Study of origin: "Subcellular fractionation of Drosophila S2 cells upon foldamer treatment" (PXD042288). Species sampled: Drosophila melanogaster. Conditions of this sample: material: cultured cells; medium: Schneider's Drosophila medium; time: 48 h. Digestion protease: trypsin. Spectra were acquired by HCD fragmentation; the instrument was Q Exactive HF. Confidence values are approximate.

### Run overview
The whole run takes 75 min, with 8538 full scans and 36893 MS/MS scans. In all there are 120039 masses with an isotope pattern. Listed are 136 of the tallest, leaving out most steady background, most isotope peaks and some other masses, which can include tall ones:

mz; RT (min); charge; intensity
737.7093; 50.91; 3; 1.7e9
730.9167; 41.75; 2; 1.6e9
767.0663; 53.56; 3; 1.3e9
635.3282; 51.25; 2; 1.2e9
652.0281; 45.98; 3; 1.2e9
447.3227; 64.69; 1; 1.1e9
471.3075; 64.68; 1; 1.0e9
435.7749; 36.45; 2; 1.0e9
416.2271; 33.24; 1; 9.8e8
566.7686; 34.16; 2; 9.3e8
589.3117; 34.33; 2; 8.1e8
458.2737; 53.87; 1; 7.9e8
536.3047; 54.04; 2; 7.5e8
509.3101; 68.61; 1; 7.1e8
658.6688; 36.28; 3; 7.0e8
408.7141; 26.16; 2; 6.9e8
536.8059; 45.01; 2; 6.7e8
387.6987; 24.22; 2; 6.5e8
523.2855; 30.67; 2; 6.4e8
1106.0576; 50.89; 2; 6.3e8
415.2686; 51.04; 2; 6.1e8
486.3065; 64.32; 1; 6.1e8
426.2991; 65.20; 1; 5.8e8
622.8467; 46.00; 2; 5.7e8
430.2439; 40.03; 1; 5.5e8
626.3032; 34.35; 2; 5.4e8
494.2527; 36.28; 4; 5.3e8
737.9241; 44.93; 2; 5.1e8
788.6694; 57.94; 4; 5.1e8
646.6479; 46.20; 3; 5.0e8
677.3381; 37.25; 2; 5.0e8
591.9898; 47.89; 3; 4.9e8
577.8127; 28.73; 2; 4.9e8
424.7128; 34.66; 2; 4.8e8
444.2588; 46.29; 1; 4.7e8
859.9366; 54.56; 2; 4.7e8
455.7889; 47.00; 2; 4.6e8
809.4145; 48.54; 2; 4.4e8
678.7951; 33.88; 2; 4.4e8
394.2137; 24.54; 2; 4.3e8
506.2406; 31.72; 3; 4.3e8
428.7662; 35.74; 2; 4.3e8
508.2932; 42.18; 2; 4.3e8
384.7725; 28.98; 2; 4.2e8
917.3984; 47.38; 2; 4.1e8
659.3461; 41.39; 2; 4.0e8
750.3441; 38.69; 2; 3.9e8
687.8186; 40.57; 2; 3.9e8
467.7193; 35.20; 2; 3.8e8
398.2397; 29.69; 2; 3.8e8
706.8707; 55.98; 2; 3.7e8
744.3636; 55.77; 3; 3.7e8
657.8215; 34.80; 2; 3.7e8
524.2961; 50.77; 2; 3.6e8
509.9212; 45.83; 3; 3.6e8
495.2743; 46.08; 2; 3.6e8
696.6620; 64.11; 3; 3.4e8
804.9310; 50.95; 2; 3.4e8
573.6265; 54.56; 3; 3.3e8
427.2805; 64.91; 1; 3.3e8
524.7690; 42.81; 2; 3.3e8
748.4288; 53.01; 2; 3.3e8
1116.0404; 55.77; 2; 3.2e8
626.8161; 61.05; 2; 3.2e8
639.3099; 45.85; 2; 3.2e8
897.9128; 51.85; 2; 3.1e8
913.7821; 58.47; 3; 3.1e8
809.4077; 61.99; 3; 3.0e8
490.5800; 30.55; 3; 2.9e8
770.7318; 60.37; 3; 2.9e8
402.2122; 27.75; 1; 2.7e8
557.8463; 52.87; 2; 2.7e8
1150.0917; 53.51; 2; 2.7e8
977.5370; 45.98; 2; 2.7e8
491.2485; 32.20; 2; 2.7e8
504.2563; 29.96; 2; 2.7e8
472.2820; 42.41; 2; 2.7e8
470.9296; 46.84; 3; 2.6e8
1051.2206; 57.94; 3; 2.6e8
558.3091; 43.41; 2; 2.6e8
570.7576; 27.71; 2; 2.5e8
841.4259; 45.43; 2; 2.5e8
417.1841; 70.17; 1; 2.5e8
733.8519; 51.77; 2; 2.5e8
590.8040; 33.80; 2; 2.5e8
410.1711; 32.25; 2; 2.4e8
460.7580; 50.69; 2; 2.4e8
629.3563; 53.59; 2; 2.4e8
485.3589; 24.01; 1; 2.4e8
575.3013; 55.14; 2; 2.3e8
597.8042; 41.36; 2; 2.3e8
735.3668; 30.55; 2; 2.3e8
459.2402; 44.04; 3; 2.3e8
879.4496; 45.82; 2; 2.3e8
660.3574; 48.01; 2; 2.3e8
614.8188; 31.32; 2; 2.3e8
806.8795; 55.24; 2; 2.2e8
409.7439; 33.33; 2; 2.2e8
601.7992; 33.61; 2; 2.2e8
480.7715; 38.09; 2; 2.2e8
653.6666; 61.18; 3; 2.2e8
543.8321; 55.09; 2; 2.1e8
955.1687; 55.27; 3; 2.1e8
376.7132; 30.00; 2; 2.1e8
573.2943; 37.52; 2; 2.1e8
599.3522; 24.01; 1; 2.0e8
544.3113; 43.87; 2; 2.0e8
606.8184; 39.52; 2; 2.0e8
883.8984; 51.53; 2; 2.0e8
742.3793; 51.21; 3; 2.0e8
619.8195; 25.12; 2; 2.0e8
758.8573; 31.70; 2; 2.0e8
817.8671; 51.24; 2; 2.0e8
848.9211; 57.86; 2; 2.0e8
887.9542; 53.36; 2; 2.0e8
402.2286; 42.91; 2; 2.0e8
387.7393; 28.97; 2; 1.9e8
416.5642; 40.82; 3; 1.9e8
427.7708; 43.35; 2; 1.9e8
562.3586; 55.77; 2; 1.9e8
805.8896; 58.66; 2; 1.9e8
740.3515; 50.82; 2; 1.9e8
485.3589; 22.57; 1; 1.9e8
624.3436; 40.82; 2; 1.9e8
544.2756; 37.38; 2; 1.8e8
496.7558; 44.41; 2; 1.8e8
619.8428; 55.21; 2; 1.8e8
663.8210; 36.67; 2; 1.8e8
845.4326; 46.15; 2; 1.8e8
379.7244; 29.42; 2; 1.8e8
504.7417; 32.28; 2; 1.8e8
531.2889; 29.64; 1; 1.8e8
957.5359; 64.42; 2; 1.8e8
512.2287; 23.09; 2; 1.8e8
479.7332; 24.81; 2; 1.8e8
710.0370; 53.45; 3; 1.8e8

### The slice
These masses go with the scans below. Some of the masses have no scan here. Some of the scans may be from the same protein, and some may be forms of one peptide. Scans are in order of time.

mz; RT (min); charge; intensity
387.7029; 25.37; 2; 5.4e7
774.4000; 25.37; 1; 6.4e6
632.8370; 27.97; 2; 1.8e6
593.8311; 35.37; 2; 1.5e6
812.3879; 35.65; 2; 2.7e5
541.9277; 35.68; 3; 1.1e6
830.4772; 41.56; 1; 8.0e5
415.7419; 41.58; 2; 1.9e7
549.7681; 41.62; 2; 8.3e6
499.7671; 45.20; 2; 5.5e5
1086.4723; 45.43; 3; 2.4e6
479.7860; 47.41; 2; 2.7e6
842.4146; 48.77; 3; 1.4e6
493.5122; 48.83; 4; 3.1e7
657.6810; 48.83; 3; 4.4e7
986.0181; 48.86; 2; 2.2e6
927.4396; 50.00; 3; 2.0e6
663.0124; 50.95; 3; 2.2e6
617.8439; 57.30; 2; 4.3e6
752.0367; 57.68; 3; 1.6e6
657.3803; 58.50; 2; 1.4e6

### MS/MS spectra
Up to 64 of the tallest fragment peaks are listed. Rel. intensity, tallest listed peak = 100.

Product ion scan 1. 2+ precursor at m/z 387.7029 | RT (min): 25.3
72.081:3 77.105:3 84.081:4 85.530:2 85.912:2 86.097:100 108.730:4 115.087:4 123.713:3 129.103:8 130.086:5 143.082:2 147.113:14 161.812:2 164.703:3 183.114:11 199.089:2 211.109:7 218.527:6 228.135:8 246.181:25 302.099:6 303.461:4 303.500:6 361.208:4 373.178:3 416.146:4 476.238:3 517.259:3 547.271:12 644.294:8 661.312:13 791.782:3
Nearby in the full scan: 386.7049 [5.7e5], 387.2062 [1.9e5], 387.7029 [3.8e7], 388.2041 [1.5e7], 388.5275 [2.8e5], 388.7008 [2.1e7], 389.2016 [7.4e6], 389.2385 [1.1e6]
ID: LNADDVK (confidence 0.99)
Protein: Small ribosomal subunit protein uS15 (RpS13, Q03334)
Matched peaks:
y1	147.11
y2	246.18
y3	361.21
y4	476.24
y5	547.27
y6	661.31
b2	228.14
y1-H2O	129.10
y1-NH3	130.09
y6-NH3	644.29
b2-NH3	211.11
ADD internal	302.10
immonium V	72.08
immonium K-NH3	84.08
immonium L/I	86.10

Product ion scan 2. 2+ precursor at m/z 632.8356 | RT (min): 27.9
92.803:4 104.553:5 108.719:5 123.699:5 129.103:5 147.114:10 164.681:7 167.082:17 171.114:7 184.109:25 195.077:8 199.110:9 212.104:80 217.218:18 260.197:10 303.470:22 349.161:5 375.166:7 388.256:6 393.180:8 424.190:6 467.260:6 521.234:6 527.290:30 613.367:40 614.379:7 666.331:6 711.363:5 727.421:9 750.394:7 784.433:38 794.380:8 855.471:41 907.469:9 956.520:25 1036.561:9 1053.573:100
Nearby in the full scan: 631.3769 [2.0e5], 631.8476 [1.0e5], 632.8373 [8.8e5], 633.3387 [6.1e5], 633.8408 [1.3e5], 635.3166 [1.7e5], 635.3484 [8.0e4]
ID: PNPTAGNPQQLK (confidence 0.99)
Protein: tRNA (guanine(26)-N(2))-dimethyltransferase (Trm1, Q9VK89)
Matched peaks:
y1	147.11
y2	260.20
y3	388.26
y5	613.37
y7	784.43
y8	855.47
y9	956.52
y10	1053.57
y10(2+)	527.29
b2	212.10
y1-H2O	129.10
b2-NH3	195.08
b4-NH3	393.18
b6-NH3	521.23
a2	184.11
PT-CO internal	171.11
PT internal	199.11
PQQL internal	467.26

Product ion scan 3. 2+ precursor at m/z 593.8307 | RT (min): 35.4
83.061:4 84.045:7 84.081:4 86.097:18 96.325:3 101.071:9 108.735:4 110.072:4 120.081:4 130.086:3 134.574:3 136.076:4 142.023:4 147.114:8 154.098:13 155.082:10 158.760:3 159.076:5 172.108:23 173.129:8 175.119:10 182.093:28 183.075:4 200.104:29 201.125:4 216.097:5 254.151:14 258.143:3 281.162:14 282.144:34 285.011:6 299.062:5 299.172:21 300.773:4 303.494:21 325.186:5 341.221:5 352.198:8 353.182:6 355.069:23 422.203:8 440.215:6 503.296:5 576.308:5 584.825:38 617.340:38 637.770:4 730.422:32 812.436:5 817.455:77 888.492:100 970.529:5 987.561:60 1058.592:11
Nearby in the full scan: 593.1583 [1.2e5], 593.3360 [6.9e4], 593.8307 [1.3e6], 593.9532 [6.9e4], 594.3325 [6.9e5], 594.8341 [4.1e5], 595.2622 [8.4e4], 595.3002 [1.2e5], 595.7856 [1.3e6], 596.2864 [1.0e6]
ID: QAVASINTNIR (confidence 0.99)
Protein: tRNA (guanine(26)-N(2))-dimethyltransferase (Trm1, Q9VK89)
Matched peaks:
y1	175.12
y4	503.30
y5	617.34
y6	730.42
y7	817.46
y8	888.49
y9	987.56
y10	1058.59
b2	200.10
b3	299.17
y9-NH3	970.53
b2-H2O	182.09
b2-NH3	183.08
b3-H2O	281.16
b3-NH3	282.14
b4-H2O	352.20
b4-NH3	353.18
b5-NH3	440.22
a1	101.07
a2	172.11
precursor-H2O(2+)	584.83
AS internal	159.08
SI-CO internal	173.13
SI internal	201.13
NT internal	216.10
VAS internal	258.14
immonium Q-NH3	84.05
immonium L/I	86.10

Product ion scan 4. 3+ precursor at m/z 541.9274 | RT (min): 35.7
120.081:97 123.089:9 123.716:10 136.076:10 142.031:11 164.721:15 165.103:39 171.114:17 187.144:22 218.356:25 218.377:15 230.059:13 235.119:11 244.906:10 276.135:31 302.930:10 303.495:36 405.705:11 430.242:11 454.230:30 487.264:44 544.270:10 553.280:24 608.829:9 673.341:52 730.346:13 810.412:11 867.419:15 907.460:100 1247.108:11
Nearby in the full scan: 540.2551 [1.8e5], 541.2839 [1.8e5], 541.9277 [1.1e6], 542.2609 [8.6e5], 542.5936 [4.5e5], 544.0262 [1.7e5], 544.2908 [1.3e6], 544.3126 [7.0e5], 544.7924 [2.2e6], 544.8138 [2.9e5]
ID: FQENPTPHWGPGTR (confidence 0.99)
Protein: tRNA (guanine(26)-N(2))-dimethyltransferase (Trm1, Q9VK89)
Matched peaks:
y4	430.24
y5	487.26
y6	673.34
y7	810.41
y7(2+)	405.71
y8	907.46
y8(2+)	454.23
y10(2+)	553.28
b2	276.14
y10-H2O(2+)	544.27
y13-NH3(2+)	730.35
PH internal	235.12
immonium F	120.08

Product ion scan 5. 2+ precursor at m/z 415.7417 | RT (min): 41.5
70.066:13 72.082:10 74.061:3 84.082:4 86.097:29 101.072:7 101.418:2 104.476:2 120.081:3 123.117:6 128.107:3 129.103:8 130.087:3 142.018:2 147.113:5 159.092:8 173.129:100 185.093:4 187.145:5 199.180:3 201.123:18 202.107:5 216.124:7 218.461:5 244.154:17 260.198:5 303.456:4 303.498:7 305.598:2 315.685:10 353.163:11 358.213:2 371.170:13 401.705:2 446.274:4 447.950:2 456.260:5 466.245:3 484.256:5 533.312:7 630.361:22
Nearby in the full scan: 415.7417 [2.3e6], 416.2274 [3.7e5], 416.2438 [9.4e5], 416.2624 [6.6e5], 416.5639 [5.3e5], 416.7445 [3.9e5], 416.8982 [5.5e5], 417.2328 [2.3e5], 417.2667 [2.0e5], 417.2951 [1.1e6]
ID: TVPSWLK (confidence 0.99)
Protein: Small ribosomal subunit protein uS15 (RpS13, Q03334)
Matched peaks:
y1	147.11
y2	260.20
y3	446.27
y4	533.31
y5	630.36
y5(2+)	315.69
b2	201.12
y1-H2O	129.10
y1-NH3	130.09
a1	74.06
a2	173.13
PS internal	185.09
PSW-H2O internal	353.16
PSW internal	371.17
PSWL internal	484.26
immonium P	70.07
immonium V	72.08
immonium K-NH3	84.08
immonium L/I	86.10
immonium W	159.09

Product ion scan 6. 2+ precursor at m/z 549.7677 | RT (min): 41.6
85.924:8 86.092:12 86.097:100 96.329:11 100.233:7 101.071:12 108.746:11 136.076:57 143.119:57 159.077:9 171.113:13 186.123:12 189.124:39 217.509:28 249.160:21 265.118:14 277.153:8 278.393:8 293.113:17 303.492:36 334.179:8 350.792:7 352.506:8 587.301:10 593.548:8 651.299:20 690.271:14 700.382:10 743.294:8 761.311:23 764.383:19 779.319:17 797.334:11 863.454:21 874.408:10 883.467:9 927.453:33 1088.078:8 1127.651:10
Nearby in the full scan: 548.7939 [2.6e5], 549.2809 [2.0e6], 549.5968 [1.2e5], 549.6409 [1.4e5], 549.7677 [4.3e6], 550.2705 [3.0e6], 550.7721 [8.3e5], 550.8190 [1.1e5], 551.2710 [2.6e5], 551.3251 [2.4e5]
ID: YESSTASALVA (confidence 0.65)
Protein: Small ribosomal subunit protein uS15 (RpS13, Q03334), if the peptide is right
Matched peaks:
y2	189.12
b2	293.11
b8	797.33
y2-H2O	171.11
b8-H2O	779.32
a2	265.12
immonium L/I	86.10
immonium Y	136.08

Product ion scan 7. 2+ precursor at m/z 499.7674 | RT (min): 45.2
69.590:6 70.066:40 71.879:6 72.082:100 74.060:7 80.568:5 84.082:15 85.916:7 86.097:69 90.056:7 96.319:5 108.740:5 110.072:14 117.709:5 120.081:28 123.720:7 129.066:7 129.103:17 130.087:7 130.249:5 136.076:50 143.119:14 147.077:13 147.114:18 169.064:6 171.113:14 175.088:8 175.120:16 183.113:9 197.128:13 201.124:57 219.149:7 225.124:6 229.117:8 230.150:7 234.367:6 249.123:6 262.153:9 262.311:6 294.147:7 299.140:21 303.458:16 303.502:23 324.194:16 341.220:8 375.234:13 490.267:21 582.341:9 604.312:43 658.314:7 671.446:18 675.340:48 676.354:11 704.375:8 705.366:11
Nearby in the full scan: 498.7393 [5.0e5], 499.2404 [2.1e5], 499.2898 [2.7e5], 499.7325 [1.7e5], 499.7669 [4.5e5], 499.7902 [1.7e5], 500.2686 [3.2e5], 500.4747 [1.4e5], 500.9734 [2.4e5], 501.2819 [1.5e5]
ID: (pyro)-QIVANDLSR (confidence 0.99)
Protein: tRNA (guanine(26)-N(2))-dimethyltransferase (Trm1, Q9VK89)
Matched peaks:
y1	175.12
y2	262.15
y3	375.23
y4	490.27
y5	604.31
y6	675.34
b2	225.12
b3	324.19
y5-NH3(2+)	294.15
y6-NH3	658.31
a2	197.13
VA-CO internal	143.12
VA internal	171.11
LS-H2O internal	183.11
LS internal	201.12
immonium V	72.08
immonium L/I	86.10

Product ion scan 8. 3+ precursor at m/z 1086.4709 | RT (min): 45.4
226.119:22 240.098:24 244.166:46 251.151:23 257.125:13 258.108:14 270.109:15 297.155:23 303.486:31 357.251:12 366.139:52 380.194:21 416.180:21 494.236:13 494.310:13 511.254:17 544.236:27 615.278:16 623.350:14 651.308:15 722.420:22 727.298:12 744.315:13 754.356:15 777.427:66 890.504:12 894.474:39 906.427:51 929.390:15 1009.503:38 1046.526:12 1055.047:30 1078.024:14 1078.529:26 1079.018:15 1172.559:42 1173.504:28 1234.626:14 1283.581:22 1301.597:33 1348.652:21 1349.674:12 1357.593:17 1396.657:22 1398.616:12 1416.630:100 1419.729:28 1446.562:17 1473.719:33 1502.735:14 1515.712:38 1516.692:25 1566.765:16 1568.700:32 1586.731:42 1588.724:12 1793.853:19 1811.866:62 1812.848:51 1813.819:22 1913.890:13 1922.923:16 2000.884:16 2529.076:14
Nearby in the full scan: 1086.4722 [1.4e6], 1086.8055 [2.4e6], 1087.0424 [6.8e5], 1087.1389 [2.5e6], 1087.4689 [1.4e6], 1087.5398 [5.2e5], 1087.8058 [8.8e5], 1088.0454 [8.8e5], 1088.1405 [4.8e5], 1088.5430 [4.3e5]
ID: ASEQQAEDDQQDTPQAVDEYDGDVEHLPK (confidence 0.99)
Protein: tRNA (guanine(26)-N(2))-dimethyltransferase (Trm1, Q9VK89)
Matched peaks:
y2	244.17
y3	357.25
y4	494.31
y5	623.35
y6	722.42
y8	894.47
y9	1009.50
y10	1172.56
y11	1301.60
y11(2+)	651.31
y12	1416.63
y13	1515.71
y14	1586.73
y16	1811.87
y16(2+)	906.43
y24(2+)	1357.59
b4	416.18
b5	544.24
b6	615.28
b7	744.32
b13	1446.56
y11-H2O	1283.58
y12-H2O	1398.62
y16-H2O	1793.85
b3-H2O	270.11
b7-NH3	727.30
PQ internal	226.12
EQ-H2O internal	240.10
HL internal	251.15
QQ internal	257.13
EQ internal	258.11
PQA internal	297.16
EHL internal	380.19
PQAVD internal	511.25

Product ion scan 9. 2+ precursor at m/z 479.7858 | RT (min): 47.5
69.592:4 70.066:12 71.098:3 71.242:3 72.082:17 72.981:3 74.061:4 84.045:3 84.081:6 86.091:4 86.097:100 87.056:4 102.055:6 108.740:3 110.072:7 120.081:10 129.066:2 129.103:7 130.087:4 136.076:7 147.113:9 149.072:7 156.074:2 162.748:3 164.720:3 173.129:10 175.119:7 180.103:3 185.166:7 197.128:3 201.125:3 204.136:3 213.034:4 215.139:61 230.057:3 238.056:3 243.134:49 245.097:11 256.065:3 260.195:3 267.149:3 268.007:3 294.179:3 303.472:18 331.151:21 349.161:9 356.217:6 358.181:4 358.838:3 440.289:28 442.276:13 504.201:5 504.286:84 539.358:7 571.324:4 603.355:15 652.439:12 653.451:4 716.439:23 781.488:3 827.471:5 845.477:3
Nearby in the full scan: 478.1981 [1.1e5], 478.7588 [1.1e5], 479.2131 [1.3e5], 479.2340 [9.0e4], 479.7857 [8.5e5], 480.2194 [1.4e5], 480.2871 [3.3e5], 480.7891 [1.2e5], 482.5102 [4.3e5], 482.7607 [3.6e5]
ID: LEIVPM(ox)LK (confidence 0.99)
Protein: tRNA (guanine(26)-N(2))-dimethyltransferase (Trm1, Q9VK89)
Matched peaks:
y1	147.11
y2	260.20
y4	504.29
y5	603.36
y6	716.44
y7	845.48
b2	243.13
b3	356.22
y1-H2O	129.10
y1-NH3	130.09
y4-CH4SO	440.29
y5-CH4SO	539.36
y6-CH4SO	652.44
y7-H2O	827.47
a2	215.14
VP internal	197.13
PM(ox) internal	245.10
PM(ox)L internal	358.18
immonium P	70.07
immonium V	72.08
immonium E-H2O	84.05
immonium K-NH3	84.08
immonium L/I	86.10
immonium E	102.06

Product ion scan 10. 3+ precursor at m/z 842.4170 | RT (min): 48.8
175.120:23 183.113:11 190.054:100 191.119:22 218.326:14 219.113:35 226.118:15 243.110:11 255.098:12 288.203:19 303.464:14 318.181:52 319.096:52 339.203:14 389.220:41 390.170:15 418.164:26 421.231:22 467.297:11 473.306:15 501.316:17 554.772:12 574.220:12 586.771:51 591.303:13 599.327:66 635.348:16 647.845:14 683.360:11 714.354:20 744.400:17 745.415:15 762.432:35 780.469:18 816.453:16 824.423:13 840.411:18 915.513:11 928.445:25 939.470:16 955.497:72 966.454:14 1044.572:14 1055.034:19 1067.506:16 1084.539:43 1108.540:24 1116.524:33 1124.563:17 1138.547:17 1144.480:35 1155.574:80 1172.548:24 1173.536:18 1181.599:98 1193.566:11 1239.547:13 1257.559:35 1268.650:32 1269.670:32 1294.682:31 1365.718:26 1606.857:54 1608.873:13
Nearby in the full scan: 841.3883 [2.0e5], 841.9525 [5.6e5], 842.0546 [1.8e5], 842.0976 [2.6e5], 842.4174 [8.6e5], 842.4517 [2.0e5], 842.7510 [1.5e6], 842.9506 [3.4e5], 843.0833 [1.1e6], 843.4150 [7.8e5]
ID: (ac)-M(ox)EVDEEKPQIIAENPNENVIR (confidence 0.90)
Protein: tRNA (guanine(26)-N(2))-dimethyltransferase (Trm1, Q9VK89)
Matched peaks:
y1	175.12
y2	288.20
y4	501.32
y6	744.40
y7(2+)	421.23
y8	955.50
y9	1084.54
y10	1155.57
y11	1268.65
y14	1606.86
b1	190.05
b2	319.10
b3	418.16
b9	1144.48
b10	1257.56
y7-NH3	824.42
y9-NH3	1067.51
y10-NH3	1138.55
b2-CH4SO	255.10
b10-CH4SO	1193.57
b10-H2O	1239.55
a3	390.17
PQ internal	226.12
PQI internal	339.20
KPQI internal	467.30

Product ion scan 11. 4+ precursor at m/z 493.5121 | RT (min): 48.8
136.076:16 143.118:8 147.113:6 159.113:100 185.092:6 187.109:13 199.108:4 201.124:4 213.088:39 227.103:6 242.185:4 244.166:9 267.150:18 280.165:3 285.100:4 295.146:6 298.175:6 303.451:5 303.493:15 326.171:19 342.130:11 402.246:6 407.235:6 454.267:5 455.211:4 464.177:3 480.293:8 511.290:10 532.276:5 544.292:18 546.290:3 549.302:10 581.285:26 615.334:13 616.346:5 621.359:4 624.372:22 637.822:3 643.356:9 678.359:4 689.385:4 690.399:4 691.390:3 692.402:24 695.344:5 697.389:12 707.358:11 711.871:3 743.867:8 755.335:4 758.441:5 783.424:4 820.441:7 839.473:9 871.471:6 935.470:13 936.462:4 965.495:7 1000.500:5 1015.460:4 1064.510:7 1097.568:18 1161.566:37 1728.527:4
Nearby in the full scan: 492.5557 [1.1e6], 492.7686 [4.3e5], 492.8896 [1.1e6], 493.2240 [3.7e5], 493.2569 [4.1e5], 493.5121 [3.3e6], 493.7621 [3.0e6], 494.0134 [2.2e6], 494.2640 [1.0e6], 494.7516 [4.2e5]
ID: SVGLKPDIPEDLYHM(ox)IK (confidence 0.99)
Protein: Small ribosomal subunit protein uS15 (RpS13, Q03334)
Matched peaks:
y1	147.11
y3	407.24
y4	544.29
y5	707.36
y6	820.44
y7	935.47
y8	1064.51
y9	1161.57
y9(2+)	581.29
y10(2+)	637.82
y11(2+)	695.34
y12(2+)	743.87
b2	187.11
b7	697.39
b9(2+)	454.27
y2-H2O	242.19
y4-CH4SO	480.29
y5-CH4SO	643.36
y7-CH4SO	871.47
y9-CH4SO	1097.57
y12-CH4SO(2+)	711.87
a2	159.11
PD-CO internal	185.09
PE-CO internal	199.11
PD internal	213.09
PE internal	227.10
HM(ox) internal	285.10
PDI internal	326.17
PED internal	342.13
PEDLYH internal	755.34
immonium Y	136.08

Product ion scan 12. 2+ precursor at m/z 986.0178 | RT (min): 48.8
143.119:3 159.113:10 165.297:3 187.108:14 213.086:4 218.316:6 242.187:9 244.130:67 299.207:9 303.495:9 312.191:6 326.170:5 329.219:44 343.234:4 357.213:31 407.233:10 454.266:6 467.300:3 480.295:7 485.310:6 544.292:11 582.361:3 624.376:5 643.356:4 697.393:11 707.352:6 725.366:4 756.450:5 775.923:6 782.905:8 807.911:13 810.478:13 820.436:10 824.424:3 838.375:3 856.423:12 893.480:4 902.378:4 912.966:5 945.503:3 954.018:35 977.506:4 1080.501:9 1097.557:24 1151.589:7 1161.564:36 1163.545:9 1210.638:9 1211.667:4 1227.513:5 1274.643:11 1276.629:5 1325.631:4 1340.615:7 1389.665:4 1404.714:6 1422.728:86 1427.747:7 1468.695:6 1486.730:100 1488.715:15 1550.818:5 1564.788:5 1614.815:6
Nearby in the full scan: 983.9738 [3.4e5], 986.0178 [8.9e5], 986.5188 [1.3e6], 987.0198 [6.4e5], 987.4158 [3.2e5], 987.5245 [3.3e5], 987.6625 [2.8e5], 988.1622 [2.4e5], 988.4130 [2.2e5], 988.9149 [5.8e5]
The same neutral mass as scan 11, in a different charge state and at about the same time. Shared peaks include scan 11's b2, b7, b9(2+), y3, y4, y5, y6 and y9.
ID: SVGLKPDIPEDLYHM(ox)IK (confidence 0.99)
Protein: Small ribosomal subunit protein uS15 (RpS13, Q03334)
Matched peaks:
y3	407.23
y4	544.29
y5	707.35
y6	820.44
y9	1161.56
y10	1274.64
y11	1389.67
y12	1486.73
y13	1614.82
y13(2+)	807.91
b2	187.11
b3	244.13
b4	357.21
b5	485.31
b6	582.36
b7	697.39
b8	810.48
b9(2+)	454.27
b11	1151.59
b13	1427.75
b14	1564.79
b14(2+)	782.91
b15(2+)	856.42
b16(2+)	912.97
y2-H2O	242.19
y3-CH4SO	343.23
y4-CH4SO	480.30
y5-CH4SO	643.36
y9-CH4SO	1097.56
y12-CH4SO	1422.73
y12-H2O	1468.70
y13-CH4SO	1550.82
b5-H2O	467.30
a2	159.11
a4	329.22
precursor-CH4SO(2+)	954.02
precursor-NH3(2+)	977.51
PD internal	213.09
GLK internal	299.21
PDI internal	326.17

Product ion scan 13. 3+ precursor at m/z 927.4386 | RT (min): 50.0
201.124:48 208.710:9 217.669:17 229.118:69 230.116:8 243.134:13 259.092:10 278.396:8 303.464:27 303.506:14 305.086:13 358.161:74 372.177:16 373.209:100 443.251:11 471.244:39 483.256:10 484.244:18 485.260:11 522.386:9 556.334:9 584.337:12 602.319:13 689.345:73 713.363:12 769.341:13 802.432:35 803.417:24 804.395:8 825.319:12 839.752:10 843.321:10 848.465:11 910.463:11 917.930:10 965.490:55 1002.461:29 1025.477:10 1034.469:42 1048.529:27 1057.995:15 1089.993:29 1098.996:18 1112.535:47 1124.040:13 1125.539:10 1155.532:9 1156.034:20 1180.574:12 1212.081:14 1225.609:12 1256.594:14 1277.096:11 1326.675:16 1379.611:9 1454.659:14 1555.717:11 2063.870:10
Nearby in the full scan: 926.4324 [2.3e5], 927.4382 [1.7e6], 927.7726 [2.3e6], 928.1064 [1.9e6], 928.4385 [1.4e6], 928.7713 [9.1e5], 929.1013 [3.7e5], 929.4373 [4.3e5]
ID: VEELIEPSHSDAM(ox)TLM(ox)YLSTQPEK (confidence 0.99)
Protein: tRNA (guanine(26)-N(2))-dimethyltransferase (Trm1, Q9VK89)
Matched peaks:
y3	373.21
y5	602.32
y6	689.35
y7	802.43
y8	965.49
y8(2+)	483.26
y9	1112.54
y10	1225.61
y11	1326.68
y18(2+)	1034.47
y19(2+)	1099.00
y20(2+)	1155.53
y21(2+)	1212.08
b2	229.12
b3	358.16
b4	471.24
b5	584.34
b6	713.36
b13	1454.66
b14	1555.72
b19(2+)	1089.99
y4-NH3	484.24
y9-CH4SO	1048.53
y18-H2O(2+)	1025.48
b14-H2O(2+)	769.34
a2	201.12
a4	443.25
a5	556.33
TQ internal	230.12
EL internal	243.13
EE internal	259.09
EEL internal	372.18
EELI internal	485.26
y20(2+)+i	1156.03

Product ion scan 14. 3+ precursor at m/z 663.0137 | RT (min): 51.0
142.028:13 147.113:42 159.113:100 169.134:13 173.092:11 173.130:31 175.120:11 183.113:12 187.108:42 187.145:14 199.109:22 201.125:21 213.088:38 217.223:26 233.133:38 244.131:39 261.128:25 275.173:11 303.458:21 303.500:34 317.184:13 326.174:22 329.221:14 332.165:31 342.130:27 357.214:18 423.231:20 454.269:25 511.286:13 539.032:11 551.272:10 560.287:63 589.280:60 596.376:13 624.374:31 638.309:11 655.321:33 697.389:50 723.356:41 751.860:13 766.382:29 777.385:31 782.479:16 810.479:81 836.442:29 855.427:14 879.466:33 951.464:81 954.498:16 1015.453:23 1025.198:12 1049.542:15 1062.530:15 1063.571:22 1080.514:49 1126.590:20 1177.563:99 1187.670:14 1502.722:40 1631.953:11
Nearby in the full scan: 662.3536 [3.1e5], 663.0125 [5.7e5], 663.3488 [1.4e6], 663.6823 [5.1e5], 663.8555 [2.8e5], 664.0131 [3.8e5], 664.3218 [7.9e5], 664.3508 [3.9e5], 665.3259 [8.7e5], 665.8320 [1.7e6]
Compared with scan 12, the neutral mass is about 16.00 Da heavier. Shared peaks include scan 12's b2, b3, b4, b7, b8 and b9(2+). Shifted by that mass: scan 12's y3 to 423.23, y4 to 560.29, y5 to 723.36, y6 to 836.44, y9 to 1177.56.
ID: SVGLKPDIPEDLYHM(diox)IK (confidence 0.90)
Protein: Small ribosomal subunit protein uS15 (RpS13, Q03334)
Matched peaks:
y1	147.11
y3	423.23
y4	560.29
y5	723.36
y6	836.44
y7	951.46
y8	1080.51
y9	1177.56
y9(2+)	589.28
y12	1502.72
y12(2+)	751.86
b2	187.11
b3	244.13
b4	357.21
b7	697.39
b8	810.48
b9(2+)	454.27
b15-H2O(2+)	855.43
a2	159.11
a4	329.22
a8	782.48
PD internal	213.09
PDI internal	326.17
PED internal	342.13

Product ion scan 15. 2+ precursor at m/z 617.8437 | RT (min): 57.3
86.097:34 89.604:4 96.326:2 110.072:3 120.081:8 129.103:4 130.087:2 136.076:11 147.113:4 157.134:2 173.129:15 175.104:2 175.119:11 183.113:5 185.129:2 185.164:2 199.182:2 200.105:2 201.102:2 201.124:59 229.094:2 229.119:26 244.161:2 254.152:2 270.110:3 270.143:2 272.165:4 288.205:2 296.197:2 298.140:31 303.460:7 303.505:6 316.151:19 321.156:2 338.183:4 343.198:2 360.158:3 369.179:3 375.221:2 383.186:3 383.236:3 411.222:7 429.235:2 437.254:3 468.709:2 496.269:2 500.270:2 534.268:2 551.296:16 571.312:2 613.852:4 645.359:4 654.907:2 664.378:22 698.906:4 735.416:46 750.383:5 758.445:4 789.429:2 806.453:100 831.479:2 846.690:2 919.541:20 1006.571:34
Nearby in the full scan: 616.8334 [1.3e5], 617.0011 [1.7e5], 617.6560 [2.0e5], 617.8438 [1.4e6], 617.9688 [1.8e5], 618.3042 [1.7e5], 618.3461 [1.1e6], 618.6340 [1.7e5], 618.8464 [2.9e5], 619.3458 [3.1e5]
ID: DLSIAALNVYR (confidence 0.99)
Protein: tRNA (guanine(26)-N(2))-dimethyltransferase (Trm1, Q9VK89)
Matched peaks:
y1	175.12
y2	338.18
y3	437.25
y4	551.30
y5	664.38
y6	735.42
y7	806.45
y8	919.54
y9	1006.57
b2	229.12
b3	316.15
b4	429.24
b5	500.27
b6	571.31
y2-NH3	321.16
y4-NH3	534.27
y7-NH3	789.43
b3-H2O	298.14
b4-H2O	411.22
a2	201.12
IA-CO internal	157.13
IA internal	185.13
SIAA internal	343.20
immonium L/I	86.10
immonium Y	136.08

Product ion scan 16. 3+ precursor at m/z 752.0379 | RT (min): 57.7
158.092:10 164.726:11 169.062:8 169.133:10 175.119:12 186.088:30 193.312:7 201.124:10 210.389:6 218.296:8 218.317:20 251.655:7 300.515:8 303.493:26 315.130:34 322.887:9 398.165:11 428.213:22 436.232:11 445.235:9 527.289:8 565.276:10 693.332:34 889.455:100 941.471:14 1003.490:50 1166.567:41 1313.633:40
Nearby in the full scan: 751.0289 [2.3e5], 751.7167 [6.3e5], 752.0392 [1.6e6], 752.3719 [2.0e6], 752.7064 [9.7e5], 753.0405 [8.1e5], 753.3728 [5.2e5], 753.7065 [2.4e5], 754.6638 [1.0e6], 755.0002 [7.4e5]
ID: NAEIVSGGNVFYNPVQEFNR (confidence 0.99)
Protein: tRNA (guanine(26)-N(2))-dimethyltransferase (Trm1, Q9VK89)
Matched peaks:
y1	175.12
y3	436.23
y4	565.28
y5	693.33
y7	889.46
y7(2+)	445.24
y8	1003.49
y9	1166.57
y10	1313.63
b2	186.09
b3	315.13
b4	428.21
b5	527.29
b10	941.47
b2-NH3	169.06
a2	158.09

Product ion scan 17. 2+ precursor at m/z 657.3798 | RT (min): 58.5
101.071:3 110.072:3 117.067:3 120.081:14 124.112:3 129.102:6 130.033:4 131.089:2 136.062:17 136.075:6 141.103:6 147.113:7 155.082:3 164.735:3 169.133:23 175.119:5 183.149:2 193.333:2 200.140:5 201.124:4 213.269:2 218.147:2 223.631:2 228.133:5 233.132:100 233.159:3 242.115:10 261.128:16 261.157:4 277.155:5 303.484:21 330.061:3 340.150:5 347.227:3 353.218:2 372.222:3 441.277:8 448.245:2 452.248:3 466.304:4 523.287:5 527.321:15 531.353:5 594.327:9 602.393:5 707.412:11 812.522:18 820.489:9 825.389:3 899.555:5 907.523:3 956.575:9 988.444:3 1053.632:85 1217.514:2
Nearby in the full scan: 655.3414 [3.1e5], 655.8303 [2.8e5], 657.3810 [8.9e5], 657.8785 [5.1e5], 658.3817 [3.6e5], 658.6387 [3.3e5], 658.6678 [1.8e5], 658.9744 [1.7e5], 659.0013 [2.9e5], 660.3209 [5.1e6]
ID: M(ox)IPGSPLAAILSK (confidence 0.99)
Protein: tRNA (guanine(26)-N(2))-dimethyltransferase (Trm1, Q9VK89)
Matched peaks:
y1	147.11
y3	347.23
y5	531.35
y6	602.39
y8	812.52
y9	899.56
y10	956.58
y11	1053.63
y11(2+)	527.32
b2	261.13
y1-H2O	129.10
y9-H2O(2+)	441.28
a2	233.13
PG internal	155.08
LS internal	201.12
PGS internal	242.12
PLAA internal	353.22
PGSPL internal	452.25
PLAAI internal	466.30
PGSPLA internal	523.29

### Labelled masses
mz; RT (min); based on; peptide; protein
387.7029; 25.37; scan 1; LNADDVK; RpS13
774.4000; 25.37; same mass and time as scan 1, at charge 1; LNADDVK; RpS13
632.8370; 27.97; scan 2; PNPTAGNPQQLK; Trm1
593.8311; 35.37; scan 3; QAVASINTNIR; Trm1
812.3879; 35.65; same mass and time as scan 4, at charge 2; FQENPTPHWGPGTR; Trm1
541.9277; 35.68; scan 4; FQENPTPHWGPGTR; Trm1
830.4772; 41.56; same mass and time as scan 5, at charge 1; TVPSWLK; RpS13
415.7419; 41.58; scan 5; TVPSWLK; RpS13
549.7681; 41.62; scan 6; YESSTASALVA (uncertain); RpS13, if the peptide is right
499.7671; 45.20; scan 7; (pyro)-QIVANDLSR; Trm1
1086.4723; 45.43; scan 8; ASEQQAEDDQQDTPQAVDEYDGDVEHLPK; Trm1
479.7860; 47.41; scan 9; LEIVPM(ox)LK; Trm1
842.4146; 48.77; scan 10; (ac)-M(ox)EVDEEKPQIIAENPNENVIR; Trm1
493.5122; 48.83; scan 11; SVGLKPDIPEDLYHM(ox)IK; RpS13
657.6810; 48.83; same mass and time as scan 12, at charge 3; SVGLKPDIPEDLYHM(ox)IK; RpS13
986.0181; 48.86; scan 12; SVGLKPDIPEDLYHM(ox)IK; RpS13
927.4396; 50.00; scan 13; VEELIEPSHSDAM(ox)TLM(ox)YLSTQPEK; Trm1
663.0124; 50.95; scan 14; SVGLKPDIPEDLYHM(diox)IK; RpS13
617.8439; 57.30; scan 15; DLSIAALNVYR; Trm1
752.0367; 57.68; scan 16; NAEIVSGGNVFYNPVQEFNR; Trm1
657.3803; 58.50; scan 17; M(ox)IPGSPLAAILSK; Trm1

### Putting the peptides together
- Scans 1, 5, 11, 12 and 14: 3 peptides of Small ribosomal subunit protein uS15 (RpS13, Q03334). These scans cover residues 21-34 and 77-93 of its 151 residues. Scan 6 may belong here too.
- Scans 2, 3, 4, 7, 8, 9, 10, 13, 15, 16 and 17: 11 peptides of tRNA (guanine(26)-N(2))-dimethyltransferase (Trm1, Q9VK89). These scans cover residues 1-21, 24-54, 126-145, 149-172, 311-322, 409-416, 465-477, 504-517 and 542-570 of its 578 residues.